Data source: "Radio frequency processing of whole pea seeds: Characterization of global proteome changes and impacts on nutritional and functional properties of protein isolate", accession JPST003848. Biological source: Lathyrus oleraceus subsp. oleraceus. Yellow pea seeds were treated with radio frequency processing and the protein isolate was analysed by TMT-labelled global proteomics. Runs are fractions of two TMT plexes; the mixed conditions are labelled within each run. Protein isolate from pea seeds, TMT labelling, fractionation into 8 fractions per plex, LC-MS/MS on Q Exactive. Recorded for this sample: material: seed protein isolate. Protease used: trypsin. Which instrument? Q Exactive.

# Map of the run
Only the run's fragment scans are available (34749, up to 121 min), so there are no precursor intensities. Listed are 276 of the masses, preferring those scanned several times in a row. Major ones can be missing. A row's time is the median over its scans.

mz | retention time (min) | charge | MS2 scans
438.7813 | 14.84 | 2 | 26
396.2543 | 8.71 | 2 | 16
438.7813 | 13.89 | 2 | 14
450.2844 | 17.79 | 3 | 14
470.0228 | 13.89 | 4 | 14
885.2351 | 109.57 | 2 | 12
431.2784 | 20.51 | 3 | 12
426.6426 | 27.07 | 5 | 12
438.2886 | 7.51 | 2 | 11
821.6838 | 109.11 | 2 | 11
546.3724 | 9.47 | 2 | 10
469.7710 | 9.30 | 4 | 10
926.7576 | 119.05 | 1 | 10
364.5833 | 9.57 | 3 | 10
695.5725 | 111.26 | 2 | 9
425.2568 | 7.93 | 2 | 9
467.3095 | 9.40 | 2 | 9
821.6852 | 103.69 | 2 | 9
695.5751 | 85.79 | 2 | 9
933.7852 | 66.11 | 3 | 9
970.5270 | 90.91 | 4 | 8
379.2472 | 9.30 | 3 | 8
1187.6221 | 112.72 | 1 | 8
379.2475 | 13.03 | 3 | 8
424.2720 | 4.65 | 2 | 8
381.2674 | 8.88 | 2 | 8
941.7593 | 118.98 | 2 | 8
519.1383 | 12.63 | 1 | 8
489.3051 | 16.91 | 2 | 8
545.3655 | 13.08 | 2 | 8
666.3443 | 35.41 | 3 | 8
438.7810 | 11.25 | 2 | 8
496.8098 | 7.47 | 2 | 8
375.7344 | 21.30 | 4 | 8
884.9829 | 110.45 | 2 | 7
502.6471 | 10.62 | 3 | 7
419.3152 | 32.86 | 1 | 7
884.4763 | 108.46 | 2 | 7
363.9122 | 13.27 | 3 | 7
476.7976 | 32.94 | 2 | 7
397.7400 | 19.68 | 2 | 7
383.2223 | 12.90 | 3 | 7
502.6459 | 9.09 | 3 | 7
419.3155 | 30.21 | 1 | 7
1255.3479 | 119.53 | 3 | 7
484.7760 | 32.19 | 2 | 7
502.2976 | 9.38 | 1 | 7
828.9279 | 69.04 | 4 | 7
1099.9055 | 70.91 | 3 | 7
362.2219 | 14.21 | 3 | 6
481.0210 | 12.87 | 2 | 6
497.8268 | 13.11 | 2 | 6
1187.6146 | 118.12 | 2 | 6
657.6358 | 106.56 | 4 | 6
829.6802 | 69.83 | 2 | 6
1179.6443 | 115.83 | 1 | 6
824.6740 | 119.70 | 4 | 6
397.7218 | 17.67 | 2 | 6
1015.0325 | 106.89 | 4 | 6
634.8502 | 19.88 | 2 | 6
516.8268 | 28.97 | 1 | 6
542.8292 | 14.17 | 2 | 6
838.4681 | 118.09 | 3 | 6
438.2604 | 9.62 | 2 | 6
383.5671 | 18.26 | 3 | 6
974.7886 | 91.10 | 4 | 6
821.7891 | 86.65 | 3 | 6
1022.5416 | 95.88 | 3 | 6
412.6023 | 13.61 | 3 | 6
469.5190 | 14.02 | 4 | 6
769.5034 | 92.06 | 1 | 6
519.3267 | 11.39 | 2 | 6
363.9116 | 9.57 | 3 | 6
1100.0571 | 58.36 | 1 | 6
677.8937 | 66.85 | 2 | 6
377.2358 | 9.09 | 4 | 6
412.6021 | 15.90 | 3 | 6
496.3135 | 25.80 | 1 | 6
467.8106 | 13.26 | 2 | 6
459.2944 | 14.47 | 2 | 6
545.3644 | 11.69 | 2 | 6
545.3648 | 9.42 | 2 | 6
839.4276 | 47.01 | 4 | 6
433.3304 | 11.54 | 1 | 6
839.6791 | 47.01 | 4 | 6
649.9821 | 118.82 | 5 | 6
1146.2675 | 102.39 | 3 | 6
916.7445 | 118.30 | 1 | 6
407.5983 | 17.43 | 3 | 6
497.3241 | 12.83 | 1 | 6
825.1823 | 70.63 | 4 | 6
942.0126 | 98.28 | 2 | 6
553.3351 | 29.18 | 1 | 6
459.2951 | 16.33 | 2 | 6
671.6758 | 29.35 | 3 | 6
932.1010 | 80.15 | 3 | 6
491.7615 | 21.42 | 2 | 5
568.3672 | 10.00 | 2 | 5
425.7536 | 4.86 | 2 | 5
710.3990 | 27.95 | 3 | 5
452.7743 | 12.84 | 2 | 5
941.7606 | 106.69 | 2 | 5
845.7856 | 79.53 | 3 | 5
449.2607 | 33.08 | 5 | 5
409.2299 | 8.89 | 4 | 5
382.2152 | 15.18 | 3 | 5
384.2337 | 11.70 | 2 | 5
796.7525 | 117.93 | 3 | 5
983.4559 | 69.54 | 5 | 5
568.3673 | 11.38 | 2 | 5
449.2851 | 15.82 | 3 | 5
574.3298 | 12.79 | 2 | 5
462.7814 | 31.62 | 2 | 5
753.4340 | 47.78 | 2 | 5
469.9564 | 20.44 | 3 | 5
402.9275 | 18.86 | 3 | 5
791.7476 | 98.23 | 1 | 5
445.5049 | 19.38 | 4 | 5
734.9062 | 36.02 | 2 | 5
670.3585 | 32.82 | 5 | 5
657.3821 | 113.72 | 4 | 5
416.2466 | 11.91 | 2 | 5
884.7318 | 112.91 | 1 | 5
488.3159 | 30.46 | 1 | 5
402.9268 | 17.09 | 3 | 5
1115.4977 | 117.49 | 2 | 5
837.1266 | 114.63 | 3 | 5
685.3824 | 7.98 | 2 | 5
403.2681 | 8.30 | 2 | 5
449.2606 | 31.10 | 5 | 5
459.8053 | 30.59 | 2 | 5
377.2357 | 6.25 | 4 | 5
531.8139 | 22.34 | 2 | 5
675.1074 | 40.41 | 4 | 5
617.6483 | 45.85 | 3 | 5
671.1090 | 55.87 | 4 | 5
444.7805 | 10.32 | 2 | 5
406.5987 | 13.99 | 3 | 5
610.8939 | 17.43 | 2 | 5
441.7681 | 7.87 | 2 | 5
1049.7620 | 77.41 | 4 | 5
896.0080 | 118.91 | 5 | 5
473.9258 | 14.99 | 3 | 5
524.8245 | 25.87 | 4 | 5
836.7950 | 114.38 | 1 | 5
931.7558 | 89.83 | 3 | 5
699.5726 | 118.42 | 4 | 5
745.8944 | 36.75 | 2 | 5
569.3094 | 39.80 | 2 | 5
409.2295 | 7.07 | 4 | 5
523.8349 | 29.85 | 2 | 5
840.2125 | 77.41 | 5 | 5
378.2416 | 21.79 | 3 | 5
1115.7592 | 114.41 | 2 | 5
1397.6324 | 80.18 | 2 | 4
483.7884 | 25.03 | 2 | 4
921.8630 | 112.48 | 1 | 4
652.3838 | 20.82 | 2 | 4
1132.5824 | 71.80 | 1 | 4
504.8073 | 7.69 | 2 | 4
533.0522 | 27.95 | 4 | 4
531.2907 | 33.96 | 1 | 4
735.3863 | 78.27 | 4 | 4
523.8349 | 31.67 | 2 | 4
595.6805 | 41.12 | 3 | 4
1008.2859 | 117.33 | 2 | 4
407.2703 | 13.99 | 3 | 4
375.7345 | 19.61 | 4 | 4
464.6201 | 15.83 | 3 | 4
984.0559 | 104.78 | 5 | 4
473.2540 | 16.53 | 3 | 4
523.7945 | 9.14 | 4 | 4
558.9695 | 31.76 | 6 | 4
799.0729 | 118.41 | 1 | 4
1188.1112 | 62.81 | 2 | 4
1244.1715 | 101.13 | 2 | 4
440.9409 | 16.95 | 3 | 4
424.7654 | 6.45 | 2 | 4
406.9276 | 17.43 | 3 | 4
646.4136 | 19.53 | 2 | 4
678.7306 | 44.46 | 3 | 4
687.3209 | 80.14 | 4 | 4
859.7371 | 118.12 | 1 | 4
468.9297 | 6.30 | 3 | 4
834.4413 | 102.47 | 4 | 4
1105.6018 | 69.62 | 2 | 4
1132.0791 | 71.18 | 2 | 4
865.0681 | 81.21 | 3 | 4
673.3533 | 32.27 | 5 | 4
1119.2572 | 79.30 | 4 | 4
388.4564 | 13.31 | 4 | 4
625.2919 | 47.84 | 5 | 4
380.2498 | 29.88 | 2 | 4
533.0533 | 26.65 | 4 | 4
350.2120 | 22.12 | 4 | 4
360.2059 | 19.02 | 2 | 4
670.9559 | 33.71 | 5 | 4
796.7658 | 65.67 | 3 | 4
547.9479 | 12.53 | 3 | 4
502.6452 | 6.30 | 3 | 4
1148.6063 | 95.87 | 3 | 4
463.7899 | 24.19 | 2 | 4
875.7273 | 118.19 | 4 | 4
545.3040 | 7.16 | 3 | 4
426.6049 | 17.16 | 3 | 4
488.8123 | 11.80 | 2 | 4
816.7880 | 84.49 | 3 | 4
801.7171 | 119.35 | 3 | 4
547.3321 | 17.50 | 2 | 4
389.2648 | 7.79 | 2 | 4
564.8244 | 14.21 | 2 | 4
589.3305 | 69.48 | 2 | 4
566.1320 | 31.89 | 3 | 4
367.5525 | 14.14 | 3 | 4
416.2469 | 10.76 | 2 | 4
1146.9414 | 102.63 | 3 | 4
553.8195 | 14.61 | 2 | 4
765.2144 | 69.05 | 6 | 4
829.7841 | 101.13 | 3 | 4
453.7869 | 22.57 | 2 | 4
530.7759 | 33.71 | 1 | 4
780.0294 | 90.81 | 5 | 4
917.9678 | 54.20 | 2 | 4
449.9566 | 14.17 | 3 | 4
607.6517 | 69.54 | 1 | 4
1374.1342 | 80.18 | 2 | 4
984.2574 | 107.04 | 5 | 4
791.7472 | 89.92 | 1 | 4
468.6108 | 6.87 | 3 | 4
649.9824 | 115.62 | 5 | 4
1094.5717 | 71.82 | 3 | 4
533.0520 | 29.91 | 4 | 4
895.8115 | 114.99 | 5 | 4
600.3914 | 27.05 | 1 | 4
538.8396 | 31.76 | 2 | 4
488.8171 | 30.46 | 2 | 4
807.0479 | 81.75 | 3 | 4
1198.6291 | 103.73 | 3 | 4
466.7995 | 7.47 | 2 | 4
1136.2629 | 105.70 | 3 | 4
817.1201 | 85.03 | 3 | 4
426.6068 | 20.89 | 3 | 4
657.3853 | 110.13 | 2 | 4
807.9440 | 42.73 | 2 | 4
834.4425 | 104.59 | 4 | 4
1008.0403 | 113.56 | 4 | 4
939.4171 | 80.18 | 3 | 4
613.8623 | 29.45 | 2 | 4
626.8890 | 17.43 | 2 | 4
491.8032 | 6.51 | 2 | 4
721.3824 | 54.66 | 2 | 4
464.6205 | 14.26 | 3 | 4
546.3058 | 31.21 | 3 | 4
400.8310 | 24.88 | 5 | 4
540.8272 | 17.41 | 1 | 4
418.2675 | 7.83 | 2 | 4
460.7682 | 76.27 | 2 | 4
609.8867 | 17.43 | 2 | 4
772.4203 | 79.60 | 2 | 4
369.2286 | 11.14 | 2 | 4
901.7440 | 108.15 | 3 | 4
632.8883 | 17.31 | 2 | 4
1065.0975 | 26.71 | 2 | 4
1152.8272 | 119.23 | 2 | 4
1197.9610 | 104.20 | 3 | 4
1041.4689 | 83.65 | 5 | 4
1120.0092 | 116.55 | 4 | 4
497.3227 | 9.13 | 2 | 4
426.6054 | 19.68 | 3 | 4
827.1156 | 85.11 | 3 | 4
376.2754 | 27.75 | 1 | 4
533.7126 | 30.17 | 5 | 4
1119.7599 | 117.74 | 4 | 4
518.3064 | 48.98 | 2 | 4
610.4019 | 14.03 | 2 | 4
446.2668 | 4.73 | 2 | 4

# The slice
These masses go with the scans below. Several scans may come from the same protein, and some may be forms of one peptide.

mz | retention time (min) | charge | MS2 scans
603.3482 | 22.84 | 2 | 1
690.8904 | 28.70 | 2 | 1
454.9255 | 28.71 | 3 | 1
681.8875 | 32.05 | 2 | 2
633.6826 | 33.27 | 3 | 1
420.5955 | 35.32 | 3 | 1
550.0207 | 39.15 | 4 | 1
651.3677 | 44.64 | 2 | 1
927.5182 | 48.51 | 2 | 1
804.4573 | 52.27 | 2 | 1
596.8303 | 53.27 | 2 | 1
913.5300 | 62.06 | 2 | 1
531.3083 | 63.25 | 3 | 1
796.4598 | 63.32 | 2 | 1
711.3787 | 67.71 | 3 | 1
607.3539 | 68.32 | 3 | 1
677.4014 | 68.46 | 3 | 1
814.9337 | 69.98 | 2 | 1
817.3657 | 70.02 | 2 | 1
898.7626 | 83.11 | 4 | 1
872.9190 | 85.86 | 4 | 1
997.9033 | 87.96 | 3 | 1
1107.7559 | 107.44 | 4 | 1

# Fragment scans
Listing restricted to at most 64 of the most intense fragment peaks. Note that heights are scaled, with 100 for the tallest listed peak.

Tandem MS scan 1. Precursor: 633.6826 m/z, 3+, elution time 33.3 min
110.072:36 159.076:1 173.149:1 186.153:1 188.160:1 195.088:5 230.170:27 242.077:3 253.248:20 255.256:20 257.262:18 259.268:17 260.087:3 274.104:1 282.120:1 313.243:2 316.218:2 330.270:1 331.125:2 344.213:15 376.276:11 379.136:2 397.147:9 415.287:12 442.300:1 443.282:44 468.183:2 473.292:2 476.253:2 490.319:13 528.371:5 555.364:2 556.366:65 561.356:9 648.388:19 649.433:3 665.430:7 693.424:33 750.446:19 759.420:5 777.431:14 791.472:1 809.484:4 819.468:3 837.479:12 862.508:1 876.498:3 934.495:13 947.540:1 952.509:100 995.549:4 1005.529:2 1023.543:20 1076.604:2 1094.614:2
Peaks accounted for:
y1 +K(+229.16)	376.276
y2 +N	490.319
y3 +A	561.356
y4 +S	648.388
y5 +E	777.431
y6 +V	876.498
y7 +A	947.540
b1 +(+229.16)-N	344.213
b2 +V	443.282
b3 +I	556.366
b4 +H	693.424
b5 +G	750.446
b6 +S	837.479
b7 +D	952.509
b8 +A	1023.543
y2-NH3	473.292
y5-H2O	759.420
b6-H2O	819.468
b7-H2O	934.495
b8-H2O	1005.529
a1	316.218
a2	415.287
a3	528.371
a4	665.430
a6	809.484
a8	995.549
int. SA	159.076
int. HG	195.088
int. GSD-H2O	242.077
int. GSD	260.087
int. SDA	274.104
int. HGS	282.120
int. GSDA	331.125
int. HGSD	397.147
immonium H	110.072
tag ion	230.170
Suggested sequence: (+229.16)-NVIHGSDAVESANK(+229.16)
Confidence in the match: 0.99

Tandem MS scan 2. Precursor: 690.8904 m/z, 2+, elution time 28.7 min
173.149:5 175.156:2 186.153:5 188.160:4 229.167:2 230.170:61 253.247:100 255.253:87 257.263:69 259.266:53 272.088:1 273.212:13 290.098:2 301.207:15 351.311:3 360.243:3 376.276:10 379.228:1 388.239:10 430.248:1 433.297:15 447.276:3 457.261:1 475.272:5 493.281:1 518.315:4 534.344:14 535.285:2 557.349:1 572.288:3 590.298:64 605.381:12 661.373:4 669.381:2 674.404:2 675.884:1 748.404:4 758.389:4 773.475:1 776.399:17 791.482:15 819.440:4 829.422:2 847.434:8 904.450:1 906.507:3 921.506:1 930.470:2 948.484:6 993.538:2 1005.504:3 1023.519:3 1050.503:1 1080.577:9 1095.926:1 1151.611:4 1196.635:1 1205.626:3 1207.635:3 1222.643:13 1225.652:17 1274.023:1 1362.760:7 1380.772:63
Peaks accounted for:
y1 +K(+229.16)	376.276
y2 +G	433.297
y3 +T	534.344
y4 +A	605.381
y6 +VS	791.482
y7 +D	906.507
y8 +S	993.538
y9 +S	1080.577
b1 +(+229.16)-A	301.207
b2 +S	388.239
b3 +S	475.272
b4 +D	590.298
b6 +VS	776.399
b7 +A	847.434
b8 +T	948.484
b9 +G	1005.504
y5-H2O	674.404
y6-H2O	773.475
b3-H2O	457.261
b4-H2O	572.288
b6-H2O	758.389
b7-H2O	829.422
b8-H2O	930.470
a1	273.212
a2	360.243
a3	447.276
a6	748.404
a7	819.440
precursor	1380.772
int. SSD-H2O	272.088
int. SSD	290.098
tag ion	230.170
Suggested sequence: (+229.16)-ASSDVSATGK(+229.16)
Confidence in the match: 0.99

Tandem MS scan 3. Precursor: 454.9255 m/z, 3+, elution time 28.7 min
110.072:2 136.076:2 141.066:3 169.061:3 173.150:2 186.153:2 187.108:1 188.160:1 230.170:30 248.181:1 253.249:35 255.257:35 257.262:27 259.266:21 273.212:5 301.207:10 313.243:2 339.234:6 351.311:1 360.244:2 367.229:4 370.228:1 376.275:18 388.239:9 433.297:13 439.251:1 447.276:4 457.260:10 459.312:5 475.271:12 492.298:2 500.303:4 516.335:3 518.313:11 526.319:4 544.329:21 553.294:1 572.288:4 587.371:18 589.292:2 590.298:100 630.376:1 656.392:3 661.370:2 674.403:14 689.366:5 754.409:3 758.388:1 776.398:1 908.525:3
Against scan 2, this peptide measures about 18.01 Da lighter. Recurring here: that scan's b1, b2, b3, b4, b6, y1 and y2. Shifted by that mass: scan 2's y3 to 516.335, y4 to 587.371.
Peaks accounted for:
y1 +K(+229.16)	376.275
y2 +G	433.297
y3 +T(-18.01)	516.335
y4 +A	587.371
y5 +S	674.403
b1 +(+229.16)-A	301.207
b2 +S	388.239
b3 +S	475.271
b4 +D	590.298
b5 +V	689.366
b6 +S	776.398
y5-H2O	656.392
b2-H2O	370.228
b3-H2O	457.260
b4-H2O	572.288
b6-H2O	758.388
a1	273.212
a2	360.244
a3	447.276
a5	661.370
int. T(-18.01)G	141.066
int. VS	187.108
tag ion	230.170
Suggested sequence: (+229.16)-ASSDVSAT(-18.01)GK(+229.16)
Confidence in the match: 0.90

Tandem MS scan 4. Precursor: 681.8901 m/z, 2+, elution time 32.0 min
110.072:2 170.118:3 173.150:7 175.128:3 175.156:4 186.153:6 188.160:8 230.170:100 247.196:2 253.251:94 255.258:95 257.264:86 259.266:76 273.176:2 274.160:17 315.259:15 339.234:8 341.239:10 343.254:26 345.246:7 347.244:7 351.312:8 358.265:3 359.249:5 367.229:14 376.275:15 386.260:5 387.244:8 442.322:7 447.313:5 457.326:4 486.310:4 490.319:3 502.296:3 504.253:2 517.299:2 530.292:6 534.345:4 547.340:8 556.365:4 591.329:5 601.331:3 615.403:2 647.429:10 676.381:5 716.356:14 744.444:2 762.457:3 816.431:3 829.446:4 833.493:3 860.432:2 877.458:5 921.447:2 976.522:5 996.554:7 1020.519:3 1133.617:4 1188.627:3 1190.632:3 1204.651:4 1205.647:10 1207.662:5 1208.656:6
Peaks accounted for:
y1 +K(+229.16)	376.275
y2 +A	447.313
y3 +S	534.345
y4 +L	647.429
y5 +D	762.457
y6 +A	833.493
y7 +Y	996.554
b1 +(+229.16)-H	367.229
b2 +Y	530.292
b3 +A	601.331
b4 +D	716.356
b5 +L	829.446
y1-H2O	358.265
y1-NH3	359.249
y5-H2O	744.444
a1	339.234
a2	502.296
immonium H	110.072
tag ion	230.170
Suggested sequence: (+229.16)-HYADLSAK(+229.16)
Confidence in the match: 0.90

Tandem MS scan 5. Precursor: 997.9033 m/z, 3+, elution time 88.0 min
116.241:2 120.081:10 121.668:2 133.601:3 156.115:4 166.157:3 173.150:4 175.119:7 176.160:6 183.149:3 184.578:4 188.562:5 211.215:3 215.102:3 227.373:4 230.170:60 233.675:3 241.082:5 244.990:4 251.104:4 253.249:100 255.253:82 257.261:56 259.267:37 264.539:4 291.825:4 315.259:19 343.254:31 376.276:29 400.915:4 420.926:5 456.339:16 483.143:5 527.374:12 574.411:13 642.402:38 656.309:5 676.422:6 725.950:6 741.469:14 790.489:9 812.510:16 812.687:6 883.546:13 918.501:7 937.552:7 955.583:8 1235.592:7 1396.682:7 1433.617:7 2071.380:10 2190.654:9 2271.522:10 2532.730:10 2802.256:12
Peaks accounted for:
y1 +K(+229.16)	376.276
y3 +VV	574.411
y5 +TD	790.489
y6 +F	937.552
y8++ +GK(+229.16)	676.422
y9++ +V	725.950
b1 +(+229.16)-L	343.254
b2 +L	456.339
b3 +A	527.374
b4 +D	642.402
b5 +V	741.469
b6 +A	812.510
b7 +A	883.546
a1	315.259
immonium F	120.081
tag ion	230.170
Suggested sequence: (+229.16)-LLADVAAAVDEEDVGK(+229.16)FTDVVK(+229.16)
Confidence in the match: 0.99

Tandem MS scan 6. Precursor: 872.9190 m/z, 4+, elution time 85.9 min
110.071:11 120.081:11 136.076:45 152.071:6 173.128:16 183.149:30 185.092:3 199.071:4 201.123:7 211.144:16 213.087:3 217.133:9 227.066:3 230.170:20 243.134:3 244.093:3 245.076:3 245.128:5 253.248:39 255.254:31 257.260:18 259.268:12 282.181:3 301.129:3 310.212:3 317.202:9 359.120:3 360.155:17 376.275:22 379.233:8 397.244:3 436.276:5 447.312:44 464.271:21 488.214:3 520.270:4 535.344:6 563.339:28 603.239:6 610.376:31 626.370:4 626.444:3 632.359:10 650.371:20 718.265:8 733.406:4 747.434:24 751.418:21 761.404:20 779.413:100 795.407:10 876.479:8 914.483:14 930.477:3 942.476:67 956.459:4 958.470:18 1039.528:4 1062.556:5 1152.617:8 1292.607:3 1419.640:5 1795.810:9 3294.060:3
Peaks accounted for: -
Suggested sequence: none found

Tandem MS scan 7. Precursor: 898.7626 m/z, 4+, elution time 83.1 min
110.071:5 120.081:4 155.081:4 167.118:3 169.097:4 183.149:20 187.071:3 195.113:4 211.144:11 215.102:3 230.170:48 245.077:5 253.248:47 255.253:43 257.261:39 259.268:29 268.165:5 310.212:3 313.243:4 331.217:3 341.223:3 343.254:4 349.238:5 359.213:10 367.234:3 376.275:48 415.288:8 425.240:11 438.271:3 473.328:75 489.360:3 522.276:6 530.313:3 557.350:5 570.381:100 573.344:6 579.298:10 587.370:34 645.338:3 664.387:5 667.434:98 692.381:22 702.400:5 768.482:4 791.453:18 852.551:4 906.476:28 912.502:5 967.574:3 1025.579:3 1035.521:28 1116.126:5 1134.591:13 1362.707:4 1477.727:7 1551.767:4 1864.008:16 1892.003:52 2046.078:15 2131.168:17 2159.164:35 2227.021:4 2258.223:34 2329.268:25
Peaks accounted for:
y1 +K(+229.16)	376.275
y2 +P	473.328
y3 +P	570.381
y4 +P	667.434
y5 +T	768.482
b1 +(+229.16)-E	359.213
b2 +Y	522.276
b3 +G	579.298
b4 +L	692.381
b5 +V	791.453
b6 +D	906.476
b7 +E	1035.521
b8 +V	1134.591
b10 +ID	1362.707
b11 +D	1477.727
b13 +GK(+229.16)	1892.003
b15 +PG	2046.078
b16 +L	2159.164
b17 +V	2258.223
b18 +A	2329.268
a1	331.217
a4	664.387
a13	1864.008
a16	2131.168
int. PG	155.081
int. PP-CO	167.118
int. AP	169.097
int. PI-CO	183.149
int. DA	187.071
int. PP	195.113
int. PI	211.144
int. VD	215.102
int. DE	245.077
int. PGL	268.165
int. PIV	310.212
int. PGLV	367.234
int. GK(+229.16)	415.288
int. PIVD	425.240
int. PGLVA	438.271
int. DGK(+229.16)	530.313
int. DDGK(+229.16)	645.338
tag ion	230.170
Suggested sequence: (+229.16)-EYGLVDEVIDDGK(+229.16)PGLVAPIVDATPPPK(+229.16)
Confidence in the match: 0.99

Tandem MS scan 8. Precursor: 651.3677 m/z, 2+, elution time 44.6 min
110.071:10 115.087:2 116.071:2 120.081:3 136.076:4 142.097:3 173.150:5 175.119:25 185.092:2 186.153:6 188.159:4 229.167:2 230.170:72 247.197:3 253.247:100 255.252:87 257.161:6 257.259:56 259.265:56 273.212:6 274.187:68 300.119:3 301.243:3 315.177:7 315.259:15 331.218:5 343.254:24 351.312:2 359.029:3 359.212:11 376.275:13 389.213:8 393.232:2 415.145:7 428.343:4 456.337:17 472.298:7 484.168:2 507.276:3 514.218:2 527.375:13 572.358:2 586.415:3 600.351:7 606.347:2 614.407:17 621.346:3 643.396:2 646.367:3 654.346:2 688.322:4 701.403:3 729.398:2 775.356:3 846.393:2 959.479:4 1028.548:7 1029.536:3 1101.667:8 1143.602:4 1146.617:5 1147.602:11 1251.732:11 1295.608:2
Peaks accounted for:
y1 +R	175.119
y2 +V	274.187
y3 +D	389.213
y6 +PSD	688.322
y7 +S	775.356
y8 +A	846.393
y9 +L	959.479
b1 +(+229.16)-L	343.254
b2 +L	456.337
b3 +A	527.375
b4 +S	614.407
b8	1028.548
y2-NH3	257.161
a1	315.259
a2	428.343
a4	586.415
int. PSD	300.119
int. PSDD	415.145
tag ion	230.170
Suggested sequence: (+229.16)-LLASPSDDVR
Confidence in the match: 0.99

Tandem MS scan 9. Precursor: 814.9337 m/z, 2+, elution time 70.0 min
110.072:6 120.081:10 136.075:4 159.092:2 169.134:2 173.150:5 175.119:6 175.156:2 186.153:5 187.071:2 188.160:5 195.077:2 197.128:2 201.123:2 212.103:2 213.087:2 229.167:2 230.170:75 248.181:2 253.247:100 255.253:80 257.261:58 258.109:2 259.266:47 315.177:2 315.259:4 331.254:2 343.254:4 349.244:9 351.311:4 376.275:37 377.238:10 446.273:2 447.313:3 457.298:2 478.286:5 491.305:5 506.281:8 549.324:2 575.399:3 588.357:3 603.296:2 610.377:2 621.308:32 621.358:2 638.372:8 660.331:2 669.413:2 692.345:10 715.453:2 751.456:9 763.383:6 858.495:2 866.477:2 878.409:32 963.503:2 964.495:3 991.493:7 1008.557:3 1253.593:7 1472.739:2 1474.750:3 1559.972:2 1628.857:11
Peaks accounted for:
y1 +K(+229.16)	376.275
y2 +D	491.305
y3 +F	638.372
y4 +L	751.456
y5 +D	866.477
y7 +AA	1008.557
b1 +(+229.16)-F	377.238
b2 +E	506.281
b3 +D	621.308
b4 +A	692.345
b5 +A	763.383
b6 +D	878.409
b7 +L	991.493
b9 +FD	1253.593
b3-H2O	603.296
a1	349.244
a2	478.286
a7	963.503
precursor	1628.857
int. DAA	258.109
immonium F	120.081
tag ion	230.170
Suggested sequence: (+229.16)-FEDAADLFDK(+229.16)
Confidence in the match: 0.99

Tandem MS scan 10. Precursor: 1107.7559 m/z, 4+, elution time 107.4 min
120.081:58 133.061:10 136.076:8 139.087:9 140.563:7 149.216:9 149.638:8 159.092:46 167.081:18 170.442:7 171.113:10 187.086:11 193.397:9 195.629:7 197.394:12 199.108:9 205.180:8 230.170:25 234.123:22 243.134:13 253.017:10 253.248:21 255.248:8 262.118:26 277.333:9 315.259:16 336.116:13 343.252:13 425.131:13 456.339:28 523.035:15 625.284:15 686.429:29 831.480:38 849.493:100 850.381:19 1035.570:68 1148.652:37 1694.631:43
Peaks accounted for:
y1 +N	133.061
b1 +(+229.16)-I	343.252
b2 +L	456.339
b4 +ET	686.429
b5 +Y	849.493
b6 +W	1035.570
b7 +L	1148.652
y2-H2O	262.118
b5-H2O	831.480
a1	315.259
int. PT-CO	171.113
int. PT	199.108
int. LE	243.134
immonium F	120.081
immonium Y	136.076
immonium W	159.092
tag ion	230.170
Suggested sequence: (+229.16)-ILETYWLEEDDETM(+15.99)PTGEGFNFGGSEVPSVPTGGFNFN
Confidence in the match: 0.60

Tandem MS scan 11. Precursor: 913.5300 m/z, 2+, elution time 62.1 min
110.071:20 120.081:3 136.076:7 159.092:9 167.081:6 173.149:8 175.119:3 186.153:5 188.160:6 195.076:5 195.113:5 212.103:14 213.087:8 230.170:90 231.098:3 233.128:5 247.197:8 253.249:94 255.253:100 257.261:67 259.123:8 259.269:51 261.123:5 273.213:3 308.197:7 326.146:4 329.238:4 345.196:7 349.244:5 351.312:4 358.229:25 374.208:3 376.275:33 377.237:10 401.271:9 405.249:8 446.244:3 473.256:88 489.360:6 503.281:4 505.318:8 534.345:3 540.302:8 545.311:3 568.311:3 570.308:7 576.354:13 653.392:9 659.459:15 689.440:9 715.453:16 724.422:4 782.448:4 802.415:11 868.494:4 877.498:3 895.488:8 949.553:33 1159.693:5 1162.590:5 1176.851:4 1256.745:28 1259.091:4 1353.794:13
Peaks accounted for:
y1 +K(+229.16)	376.275
y2 +E	505.318
y3 +A	576.354
y4 +L	689.440
y6 +PY	949.553
y8 +PL	1159.693
y9 +P	1256.745
y10 +P	1353.794
b1 +(+229.16)-Q	358.229
b2 +D	473.256
b3 +P	570.308
b6 +PPL	877.498
int. PPL	308.197
int. LPY	374.208
int. PPPL	405.249
int. PPLPY	568.311
immonium Y	136.076
tag ion	230.170
Suggested sequence: (+229.16)-QDPPPLPYLAEK(+229.16)
Confidence in the match: 0.99

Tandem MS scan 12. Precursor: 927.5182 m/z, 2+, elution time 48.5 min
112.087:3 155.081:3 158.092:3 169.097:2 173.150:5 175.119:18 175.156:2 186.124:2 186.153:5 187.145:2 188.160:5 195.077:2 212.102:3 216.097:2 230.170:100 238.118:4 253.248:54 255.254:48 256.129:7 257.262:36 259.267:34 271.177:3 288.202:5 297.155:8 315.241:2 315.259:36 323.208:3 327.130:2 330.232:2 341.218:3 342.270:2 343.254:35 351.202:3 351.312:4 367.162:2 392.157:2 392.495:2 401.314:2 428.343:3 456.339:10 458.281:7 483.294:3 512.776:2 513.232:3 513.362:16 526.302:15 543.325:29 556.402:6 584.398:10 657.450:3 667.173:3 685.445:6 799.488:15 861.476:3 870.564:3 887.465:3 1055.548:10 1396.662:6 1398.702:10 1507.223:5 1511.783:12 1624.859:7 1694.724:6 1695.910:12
Peaks accounted for:
y1 +R	175.119
y2 +I	288.202
y5 +PGT	543.325
y8 +QSE	887.465
y10 +PA	1055.548
y14	1398.702
y15 +I	1511.783
b1 +(+229.16)-I	343.254
b2 +I	456.339
b3 +G	513.362
b4 +A	584.398
b5 +T	685.445
b6 +N	799.488
y1-NH3	158.092
y2-NH3	271.177
y5-NH3	526.302
a1	315.259
a2	428.343
a4	556.402
a5	657.450
int. PGT-H2O	238.118
int. PGT	256.129
int. PAQ	297.155
int. PAQSE	513.232
immonium R-NH3	112.087
tag ion	230.170
Suggested sequence: (+229.16)-IIGATNPAQSEPGTIR
Confidence in the match: 0.99

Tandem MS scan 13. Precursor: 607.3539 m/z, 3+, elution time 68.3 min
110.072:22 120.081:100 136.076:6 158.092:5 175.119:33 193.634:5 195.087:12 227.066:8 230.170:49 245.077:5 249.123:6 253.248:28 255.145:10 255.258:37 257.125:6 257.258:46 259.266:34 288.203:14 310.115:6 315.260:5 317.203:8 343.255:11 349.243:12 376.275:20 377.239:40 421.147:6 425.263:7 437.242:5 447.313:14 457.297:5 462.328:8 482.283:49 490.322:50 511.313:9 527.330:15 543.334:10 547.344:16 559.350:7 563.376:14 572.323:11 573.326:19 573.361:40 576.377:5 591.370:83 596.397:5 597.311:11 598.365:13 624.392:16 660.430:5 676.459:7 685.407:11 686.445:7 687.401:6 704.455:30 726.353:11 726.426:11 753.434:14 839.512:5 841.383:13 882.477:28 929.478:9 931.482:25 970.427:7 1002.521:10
Peaks accounted for:
y1 +R	175.119
y5	527.330
y6 +A	598.365
y7 +Q	726.426
y8 +I	839.512
b1 +(+229.16)-S	317.203
b3 +PP	511.313
b4 +I	624.392
b5 +E	753.434
b6 +E	882.477
y1-NH3	158.092
y2-NH3	255.145
a4	596.397
tag ion	230.170
Suggested sequence: (+229.16)-SPPIEEVIQAGVVPR
Confidence in the match: 0.90

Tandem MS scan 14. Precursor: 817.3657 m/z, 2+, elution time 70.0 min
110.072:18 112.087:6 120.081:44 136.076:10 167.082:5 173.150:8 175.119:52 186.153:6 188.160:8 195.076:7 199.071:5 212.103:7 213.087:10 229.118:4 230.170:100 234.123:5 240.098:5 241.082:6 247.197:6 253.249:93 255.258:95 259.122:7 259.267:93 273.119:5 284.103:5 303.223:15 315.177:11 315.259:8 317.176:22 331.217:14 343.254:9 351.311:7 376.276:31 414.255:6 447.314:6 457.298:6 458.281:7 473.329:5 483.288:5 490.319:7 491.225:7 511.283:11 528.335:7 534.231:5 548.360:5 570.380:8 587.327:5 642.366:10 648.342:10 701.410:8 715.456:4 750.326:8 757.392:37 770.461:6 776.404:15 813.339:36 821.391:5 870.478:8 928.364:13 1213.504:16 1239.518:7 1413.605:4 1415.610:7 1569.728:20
Peaks accounted for:
y1 +R	175.119
y6	813.339
y7 +D	928.364
b1 +[+229.1629]-T	331.217
b5	821.391
y2-NH3	273.119
y4-NH3	534.231
y10-CH4SO	1239.518
b2-CH4SO	414.255
b4-CH4SO	642.366
b5-CH4SO	757.392
b6-CH4SO	870.478
a1	303.223
immonium R-NH3	112.087
immonium F	120.081
tag ion	230.170
Suggested sequence: [+229.1629]-TM[+15.9949]LDDLC[+45.9877]NFDR
Confidence in the match: 0.90

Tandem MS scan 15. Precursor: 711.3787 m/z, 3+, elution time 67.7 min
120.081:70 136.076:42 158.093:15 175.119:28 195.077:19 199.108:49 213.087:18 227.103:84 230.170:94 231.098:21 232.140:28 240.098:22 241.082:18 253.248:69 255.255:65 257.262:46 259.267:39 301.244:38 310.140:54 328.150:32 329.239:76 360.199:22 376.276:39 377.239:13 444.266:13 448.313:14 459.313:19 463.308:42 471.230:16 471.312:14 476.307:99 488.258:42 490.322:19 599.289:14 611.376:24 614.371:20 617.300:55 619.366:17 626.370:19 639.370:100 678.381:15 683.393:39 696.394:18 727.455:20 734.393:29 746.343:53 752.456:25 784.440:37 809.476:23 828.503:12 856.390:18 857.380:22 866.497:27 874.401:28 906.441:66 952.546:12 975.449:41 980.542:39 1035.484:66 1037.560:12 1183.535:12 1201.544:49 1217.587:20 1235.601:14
Peaks accounted for:
y1 +K(+229.16)	376.276
y2 +S	463.308
y3 +Y	626.370
y4 +G	683.393
y5 +T	784.440
b1 +(+229.16)-F	377.239
b2 +L	490.322
b3 +E	619.366
b4 +D	734.393
b6 +GD	906.441
b7 +E	1035.484
b9 +VT	1235.601
b9-H2O	1217.587
immonium F	120.081
immonium Y	136.076
tag ion	230.170
Suggested sequence: (+229.16)-FLEDGDEVTLTGYSK(+229.16)
Confidence in the match: 0.99

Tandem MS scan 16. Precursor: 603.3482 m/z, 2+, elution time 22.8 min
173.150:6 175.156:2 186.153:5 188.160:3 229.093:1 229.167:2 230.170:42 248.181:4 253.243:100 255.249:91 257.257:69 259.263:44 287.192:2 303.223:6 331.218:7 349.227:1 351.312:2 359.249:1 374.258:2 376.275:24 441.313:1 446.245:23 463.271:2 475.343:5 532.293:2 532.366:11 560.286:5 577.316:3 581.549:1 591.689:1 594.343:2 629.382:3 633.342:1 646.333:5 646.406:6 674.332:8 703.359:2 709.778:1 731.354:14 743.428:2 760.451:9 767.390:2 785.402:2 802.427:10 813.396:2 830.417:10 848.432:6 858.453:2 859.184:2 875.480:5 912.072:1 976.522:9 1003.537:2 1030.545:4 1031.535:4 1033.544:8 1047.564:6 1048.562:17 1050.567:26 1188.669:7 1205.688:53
Peaks accounted for:
y1 +K(+229.16)	376.275
y2 +V	475.343
y3 +G	532.366
y4 +N	646.406
y5 +N	760.451
y6 +D	875.480
b1 +(+229.16)-T	331.218
b2 +D	446.245
b3 +N	560.286
b4 +N	674.332
b5 +G	731.354
b6 +V	830.417
y1-NH3	359.249
y4-NH3	629.382
y5-NH3	743.428
y6-NH3	858.453
b6-NH3	813.396
a1	303.223
a3	532.293
a4	646.333
a5	703.359
a6	802.427
precursor-H2O++	594.343
precursor	1205.688
tag ion	230.170
Suggested sequence: (+229.16)-TDNNGVK(+229.16)
Confidence in the match: 0.99

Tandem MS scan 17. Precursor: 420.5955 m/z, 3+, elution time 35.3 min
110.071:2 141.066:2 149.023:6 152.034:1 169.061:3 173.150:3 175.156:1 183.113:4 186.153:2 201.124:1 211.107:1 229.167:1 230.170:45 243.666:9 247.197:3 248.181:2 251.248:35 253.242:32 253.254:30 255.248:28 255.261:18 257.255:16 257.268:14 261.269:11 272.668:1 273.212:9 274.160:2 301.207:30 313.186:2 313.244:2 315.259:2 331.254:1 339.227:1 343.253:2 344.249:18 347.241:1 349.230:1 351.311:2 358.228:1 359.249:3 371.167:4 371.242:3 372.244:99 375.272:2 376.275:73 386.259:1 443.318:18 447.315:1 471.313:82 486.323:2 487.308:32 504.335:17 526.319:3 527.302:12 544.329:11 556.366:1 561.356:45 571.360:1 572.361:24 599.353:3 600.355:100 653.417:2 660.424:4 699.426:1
Peaks accounted for:
y1 +K(+229.16)	376.275
y2 +Q	504.335
y3 +G	561.356
y4 +V	660.424
b1 +(+229.16)-A	301.207
b2 +A	372.244
b3 +V	471.313
b4 +E	600.355
b5 +V	699.426
y1-NH3	359.249
y2-H2O	486.323
y2-NH3	487.308
y3-NH3	544.329
y3-NH3++	272.668
a1	273.212
a2	344.249
a3	443.318
a4	572.361
tag ion	230.170
Suggested sequence: (+229.16)-AAVEVGQK(+229.16)
Confidence in the match: 0.99

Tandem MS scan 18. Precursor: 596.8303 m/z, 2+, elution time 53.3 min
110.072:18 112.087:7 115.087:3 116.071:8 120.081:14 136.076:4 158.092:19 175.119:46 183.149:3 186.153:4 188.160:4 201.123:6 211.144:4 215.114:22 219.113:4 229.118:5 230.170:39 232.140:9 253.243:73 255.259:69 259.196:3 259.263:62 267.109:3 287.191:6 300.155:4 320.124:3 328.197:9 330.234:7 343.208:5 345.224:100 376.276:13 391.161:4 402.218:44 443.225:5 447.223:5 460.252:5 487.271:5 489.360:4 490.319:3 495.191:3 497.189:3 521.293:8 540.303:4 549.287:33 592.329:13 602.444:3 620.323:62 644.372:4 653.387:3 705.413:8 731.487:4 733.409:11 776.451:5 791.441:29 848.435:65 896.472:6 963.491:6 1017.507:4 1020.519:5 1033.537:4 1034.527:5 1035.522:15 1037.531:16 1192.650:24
Peaks accounted for:
y1 +R	175.119
y2 +G	232.140
y3 +I	345.224
y4 +D	460.252
y6 +AI	644.372
y7 +F	791.441
b1 +(+229.16)-G	287.191
b2 +D	402.218
b3 +F	549.287
b4 +A	620.323
b5 +I	733.409
b6 +D	848.435
y1-NH3	158.092
y2-NH3	215.114
y3-NH3	328.197
y4-NH3	443.225
a1	259.196
a3	521.293
a4	592.329
a5	705.413
precursor	1192.650
int. ID-CO	201.123
int. FA	219.113
int. ID	229.118
int. AID	300.155
int. DFAI	447.223
immonium R-NH3	112.087
immonium F	120.081
tag ion	230.170
Suggested sequence: (+229.16)-GDFAIDIGR
Confidence in the match: 0.99

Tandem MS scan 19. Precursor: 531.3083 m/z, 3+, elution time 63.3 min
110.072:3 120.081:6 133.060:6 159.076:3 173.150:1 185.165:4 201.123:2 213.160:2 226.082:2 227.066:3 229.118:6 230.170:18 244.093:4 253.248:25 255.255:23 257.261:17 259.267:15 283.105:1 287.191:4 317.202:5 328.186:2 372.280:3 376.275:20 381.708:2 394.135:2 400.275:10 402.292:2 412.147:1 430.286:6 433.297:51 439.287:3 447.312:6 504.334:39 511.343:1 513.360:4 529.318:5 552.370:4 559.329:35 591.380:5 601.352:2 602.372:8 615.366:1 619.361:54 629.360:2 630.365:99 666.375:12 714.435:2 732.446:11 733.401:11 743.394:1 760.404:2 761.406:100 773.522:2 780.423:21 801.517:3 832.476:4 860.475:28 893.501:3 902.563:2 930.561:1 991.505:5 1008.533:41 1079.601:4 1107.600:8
Peaks accounted for:
y1 +K(+229.16)	376.275
y2 +G	433.297
y3 +A	504.334
y4 +D	619.361
y5 +I	732.446
b1 +(+229.16)-S	317.202
b2 +L	430.286
b3 +E	559.329
b4 +A	630.365
b5 +M	761.406
b6 +V	860.475
y4-H2O	601.352
y5-H2O	714.435
y10-H2O++	629.360
b5-H2O	743.394
a2	402.292
a4	602.372
a6	832.476
int. VI-CO	185.165
int. ID-CO	201.123
int. VI	213.160
int. ID	229.118
int. DAG	244.093
int. VID	328.186
tag ion	230.170
Suggested sequence: (+229.16)-SLEAMVIDAGK(+229.16)
Confidence in the match: 0.99

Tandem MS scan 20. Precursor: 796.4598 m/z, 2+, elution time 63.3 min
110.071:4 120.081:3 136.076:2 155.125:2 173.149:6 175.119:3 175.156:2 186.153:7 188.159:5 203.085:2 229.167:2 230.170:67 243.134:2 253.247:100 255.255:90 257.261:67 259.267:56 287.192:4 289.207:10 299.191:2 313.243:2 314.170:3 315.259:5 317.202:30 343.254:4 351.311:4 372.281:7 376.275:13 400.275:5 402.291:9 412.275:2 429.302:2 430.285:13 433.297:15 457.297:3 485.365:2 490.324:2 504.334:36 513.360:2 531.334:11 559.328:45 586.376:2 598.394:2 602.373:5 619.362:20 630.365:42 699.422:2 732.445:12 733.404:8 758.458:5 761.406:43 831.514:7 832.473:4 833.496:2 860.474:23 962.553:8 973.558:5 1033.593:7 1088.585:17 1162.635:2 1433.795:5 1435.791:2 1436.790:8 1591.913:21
Same neutral mass as scan 19, in a different charge state and at about the same time. Recurring here: that scan's b4, b5, b6, y1, y2, y3, y4 and y5.
Peaks accounted for:
y1 +K(+229.16)	376.275
y2 +G	433.297
y3 +A	504.334
y4 +D	619.362
y5 +I	732.445
y6 +V	831.514
y7 +M	962.553
y8 +A	1033.593
y9 +E	1162.635
b1 +(+229.16)-S	317.202
b2 +L	430.285
b3 +E	559.328
b4 +A	630.365
b5 +M	761.406
b6 +V	860.474
b7 +I	973.558
b8 +D	1088.585
b2-H2O	412.275
a1	289.207
a2	402.291
a3	531.334
a4	602.373
precursor	1591.913
int. AM	203.085
int. LE	243.134
int. LEA	314.170
tag ion	230.170
Suggested sequence: (+229.16)-SLEAMVIDAGK(+229.16)
Confidence in the match: 0.99

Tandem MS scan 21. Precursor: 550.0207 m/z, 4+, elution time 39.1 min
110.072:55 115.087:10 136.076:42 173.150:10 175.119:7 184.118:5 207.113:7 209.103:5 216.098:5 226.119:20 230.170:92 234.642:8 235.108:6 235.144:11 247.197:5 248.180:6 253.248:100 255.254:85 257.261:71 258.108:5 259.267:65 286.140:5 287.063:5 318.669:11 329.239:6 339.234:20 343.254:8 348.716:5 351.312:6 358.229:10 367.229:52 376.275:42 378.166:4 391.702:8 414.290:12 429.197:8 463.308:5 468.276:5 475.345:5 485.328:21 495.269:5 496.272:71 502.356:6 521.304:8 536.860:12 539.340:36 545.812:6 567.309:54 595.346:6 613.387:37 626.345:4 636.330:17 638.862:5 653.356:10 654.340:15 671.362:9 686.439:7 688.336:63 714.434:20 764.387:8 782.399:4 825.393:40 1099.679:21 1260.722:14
Peaks accounted for:
y1 +K[+229.1629]	376.275
y2 +Y	539.340
y3 +C[+45.9877]	688.336
y4 +H	825.393
b1 +[+229.1629]-H	367.229
b1++	184.118
b2 +E	496.272
b3 +A	567.309
b4 +S	654.340
b5 +Q	782.399
b5++	391.702
b4-H2O	636.330
b4-H2O++	318.669
b5-H2O	764.387
a1	339.234
a2	468.276
a4	626.345
int. AY-CO	207.113
int. AH	209.103
int. SQ	216.098
int. AY	235.108
int. DAA	258.108
int. VDA	286.140
int. HC[+45.9877]	287.063
int. YVD	378.166
immonium H	110.072
immonium Y	136.076
tag ion	230.170
Suggested sequence: [+229.1629]-HEASQAYVDAAHC[+45.9877]YK[+229.1629]
Confidence in the match: 0.90

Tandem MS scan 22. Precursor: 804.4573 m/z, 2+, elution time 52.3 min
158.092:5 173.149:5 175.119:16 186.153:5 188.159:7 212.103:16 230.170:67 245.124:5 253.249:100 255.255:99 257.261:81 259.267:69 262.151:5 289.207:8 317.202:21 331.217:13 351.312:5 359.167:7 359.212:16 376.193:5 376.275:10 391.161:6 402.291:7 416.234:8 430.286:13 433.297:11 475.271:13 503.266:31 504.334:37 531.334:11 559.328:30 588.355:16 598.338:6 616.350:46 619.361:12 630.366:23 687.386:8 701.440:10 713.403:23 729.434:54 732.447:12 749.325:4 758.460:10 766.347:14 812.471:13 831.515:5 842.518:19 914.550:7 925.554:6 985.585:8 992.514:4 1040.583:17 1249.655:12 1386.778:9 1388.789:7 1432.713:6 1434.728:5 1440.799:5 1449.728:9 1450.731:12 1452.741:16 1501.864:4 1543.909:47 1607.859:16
Relative to scan 20, the neutral mass is about 16.00 Da heavier. The peaks in common include that scan's b3, b4, y1, y2, y3, y4, y5 and y6.
Peaks accounted for:
y1 +K(+229.16)	376.275
y2 +G	433.297
y3 +A	504.334
y4 +D	619.361
y5 +I	732.447
y6 +V	831.515
b1 +(+229.16)-S	317.202
b2 +L	430.286
b3 +E	559.328
b4 +A	630.366
y7-CH4SO	914.550
y8-CH4SO	985.585
b5-CH4SO	713.403
b6-CH4SO	812.471
b7-CH4SO	925.554
b8-CH4SO	1040.583
a1	289.207
a2	402.291
a3	531.334
tag ion	230.170
Suggested sequence: (+229.16)-SLEAM(+15.99)VIDAGK(+229.16)
Confidence in the match: 0.99

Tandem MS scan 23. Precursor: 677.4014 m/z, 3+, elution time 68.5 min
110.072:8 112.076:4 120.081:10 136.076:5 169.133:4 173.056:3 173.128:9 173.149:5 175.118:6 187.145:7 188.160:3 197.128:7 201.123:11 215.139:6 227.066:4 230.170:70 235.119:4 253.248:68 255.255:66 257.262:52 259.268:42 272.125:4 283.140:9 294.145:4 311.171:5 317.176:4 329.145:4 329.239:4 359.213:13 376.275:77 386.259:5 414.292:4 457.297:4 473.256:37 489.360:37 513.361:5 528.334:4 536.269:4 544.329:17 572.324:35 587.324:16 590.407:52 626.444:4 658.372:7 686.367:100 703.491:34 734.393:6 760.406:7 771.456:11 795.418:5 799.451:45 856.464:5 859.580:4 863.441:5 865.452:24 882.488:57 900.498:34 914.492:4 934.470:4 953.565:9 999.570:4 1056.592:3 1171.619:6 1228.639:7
Peaks accounted for:
y1 +K(+229.16)	376.275
y2 +I	489.360
y3 +T	590.407
y4 +L	703.491
y6 +GV	859.580
b1 +(+229.16)-E	359.213
b2 +N	473.256
b3 +V	572.324
b4 +N	686.367
b5 +I	799.451
b6 +T	900.498
b7 +V	999.570
b8 +G	1056.592
b9 +D	1171.619
b10 +G	1228.639
b6-H2O	882.488
a3	544.329
a4	658.372
a5	771.456
int. GD	173.056
int. TV-CO	173.128
int. IT-CO	187.145
int. IT-H2O	197.128
int. TV	201.123
int. IT	215.139
int. VGD	272.125
int. VGDG	329.145
tag ion	230.170
Suggested sequence: (+229.16)-ENVNITVGDGVLTIK(+229.16)
Confidence in the match: 0.99

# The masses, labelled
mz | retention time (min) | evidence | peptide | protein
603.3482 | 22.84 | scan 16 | (+229.16)-TDNNGVK(+229.16) | Outer envelope pore protein 16-2, chloroplastic (A0A9D5GZ63)
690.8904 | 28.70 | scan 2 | (+229.16)-ASSDVSATGK(+229.16) | Outer envelope pore protein 16-2, chloroplastic (A0A9D5GZ63)
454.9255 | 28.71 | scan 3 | (+229.16)-ASSDVSAT(-18.01)GK(+229.16) | Outer envelope pore protein 16-2, chloroplastic (A0A9D5GZ63)
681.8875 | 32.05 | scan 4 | (+229.16)-HYADLSAK(+229.16) | NDPK1
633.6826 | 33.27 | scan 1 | (+229.16)-NVIHGSDAVESANK(+229.16) | NDPK1
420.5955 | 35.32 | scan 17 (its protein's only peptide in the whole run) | (+229.16)-AAVEVGQK(+229.16) | RRM domain-containing protein (A0A9D4YEH8) (rests on one peptide)
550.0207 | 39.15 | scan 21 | [+229.1629]-HEASQAYVDAAHC[+45.9877]YK[+229.1629] | Alpha-soluble NSF attachment protein (A0A9D4WW82)
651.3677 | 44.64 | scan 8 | (+229.16)-LLASPSDDVR | Importin subunit alpha (A0A9D5AWG7)
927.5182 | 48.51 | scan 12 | (+229.16)-IIGATNPAQSEPGTIR | NDPK1
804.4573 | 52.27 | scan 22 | (+229.16)-SLEAM(+15.99)VIDAGK(+229.16) | Outer envelope pore protein 16-2, chloroplastic (A0A9D5GZ63)
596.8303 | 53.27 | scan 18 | (+229.16)-GDFAIDIGR | NDPK1
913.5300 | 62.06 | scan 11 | (+229.16)-QDPPPLPYLAEK(+229.16) | Fumarylacetoacetase (A0A9D5BNZ5)
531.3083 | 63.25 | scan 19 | (+229.16)-SLEAMVIDAGK(+229.16) | Outer envelope pore protein 16-2, chloroplastic (A0A9D5GZ63)
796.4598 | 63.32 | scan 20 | (+229.16)-SLEAMVIDAGK(+229.16) | Outer envelope pore protein 16-2, chloroplastic (A0A9D5GZ63)
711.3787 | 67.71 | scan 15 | (+229.16)-FLEDGDEVTLTGYSK(+229.16) | Fumarylacetoacetase (A0A9D5BNZ5)
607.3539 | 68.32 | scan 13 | (+229.16)-SPPIEEVIQAGVVPR | Importin subunit alpha (A0A9D5AWG7)
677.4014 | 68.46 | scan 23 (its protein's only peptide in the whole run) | (+229.16)-ENVNITVGDGVLTIK(+229.16) | SHSP domain-containing protein (A0A9D4VZS2) (rests on one peptide)
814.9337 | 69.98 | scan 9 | (+229.16)-FEDAADLFDK(+229.16) | Alpha-soluble NSF attachment protein (A0A9D4WW82)
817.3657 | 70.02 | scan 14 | [+229.1629]-TM[+15.9949]LDDLC[+45.9877]NFDR | Outer envelope pore protein 16-2, chloroplastic (A0A9D5GZ63)
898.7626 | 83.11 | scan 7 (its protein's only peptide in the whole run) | (+229.16)-EYGLVDEVIDDGK(+229.16)PGLVAPIVDATPPPK(+229.16) | ATP-dependent Clp protease proteolytic subunit (A0A9D5AZM9) (rests on one peptide)
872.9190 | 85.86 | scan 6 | not assigned | -
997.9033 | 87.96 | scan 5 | (+229.16)-LLADVAAAVDEEDVGK(+229.16)FTDVVK(+229.16) | Alpha-soluble NSF attachment protein (A0A9D4WW82)
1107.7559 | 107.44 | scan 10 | (+229.16)-ILETYWLEEDDETM(+15.99)PTGEGFNFGGSEVPSVPTGGFNFN (uncertain) | Importin subunit alpha (A0A9D5AWG7), if the peptide is right

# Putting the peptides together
- Scans 1, 4, 12 and 18: 4 peptides of Nucleoside diphosphate kinase 1 (NDPK1, P47922). These scans cover residues 49-56 and 88-126 of its 149 residues.
- Scans 2, 3, 14, 16, 19, 20 and 22: 4 peptides of Outer envelope pore protein 16-2, chloroplastic (KIW84_014402, A0A9D5GZ63). These scans cover residues 36-46, 90-106 and 120-130 of its 205 residues.
- Scans 5, 9 and 21: 3 peptides of Alpha-soluble NSF attachment protein (KIW84_053848, A0A9D4WW82). These scans cover residues 29-38, 70-84 and 234-255 of its 289 residues.
- Scans 8 and 13: 2 peptides of Importin subunit alpha (KIW84_030624, A0A9D5AWG7). These scans cover residues 107-121 and 168-177 of its 528 residues. Scan 10 may belong here too.
- Scans 11 and 15: 2 peptides of Fumarylacetoacetase (KIW84_014811, A0A9D5BNZ5). These scans cover residues 284-295 and 387-401 of its 421 residues.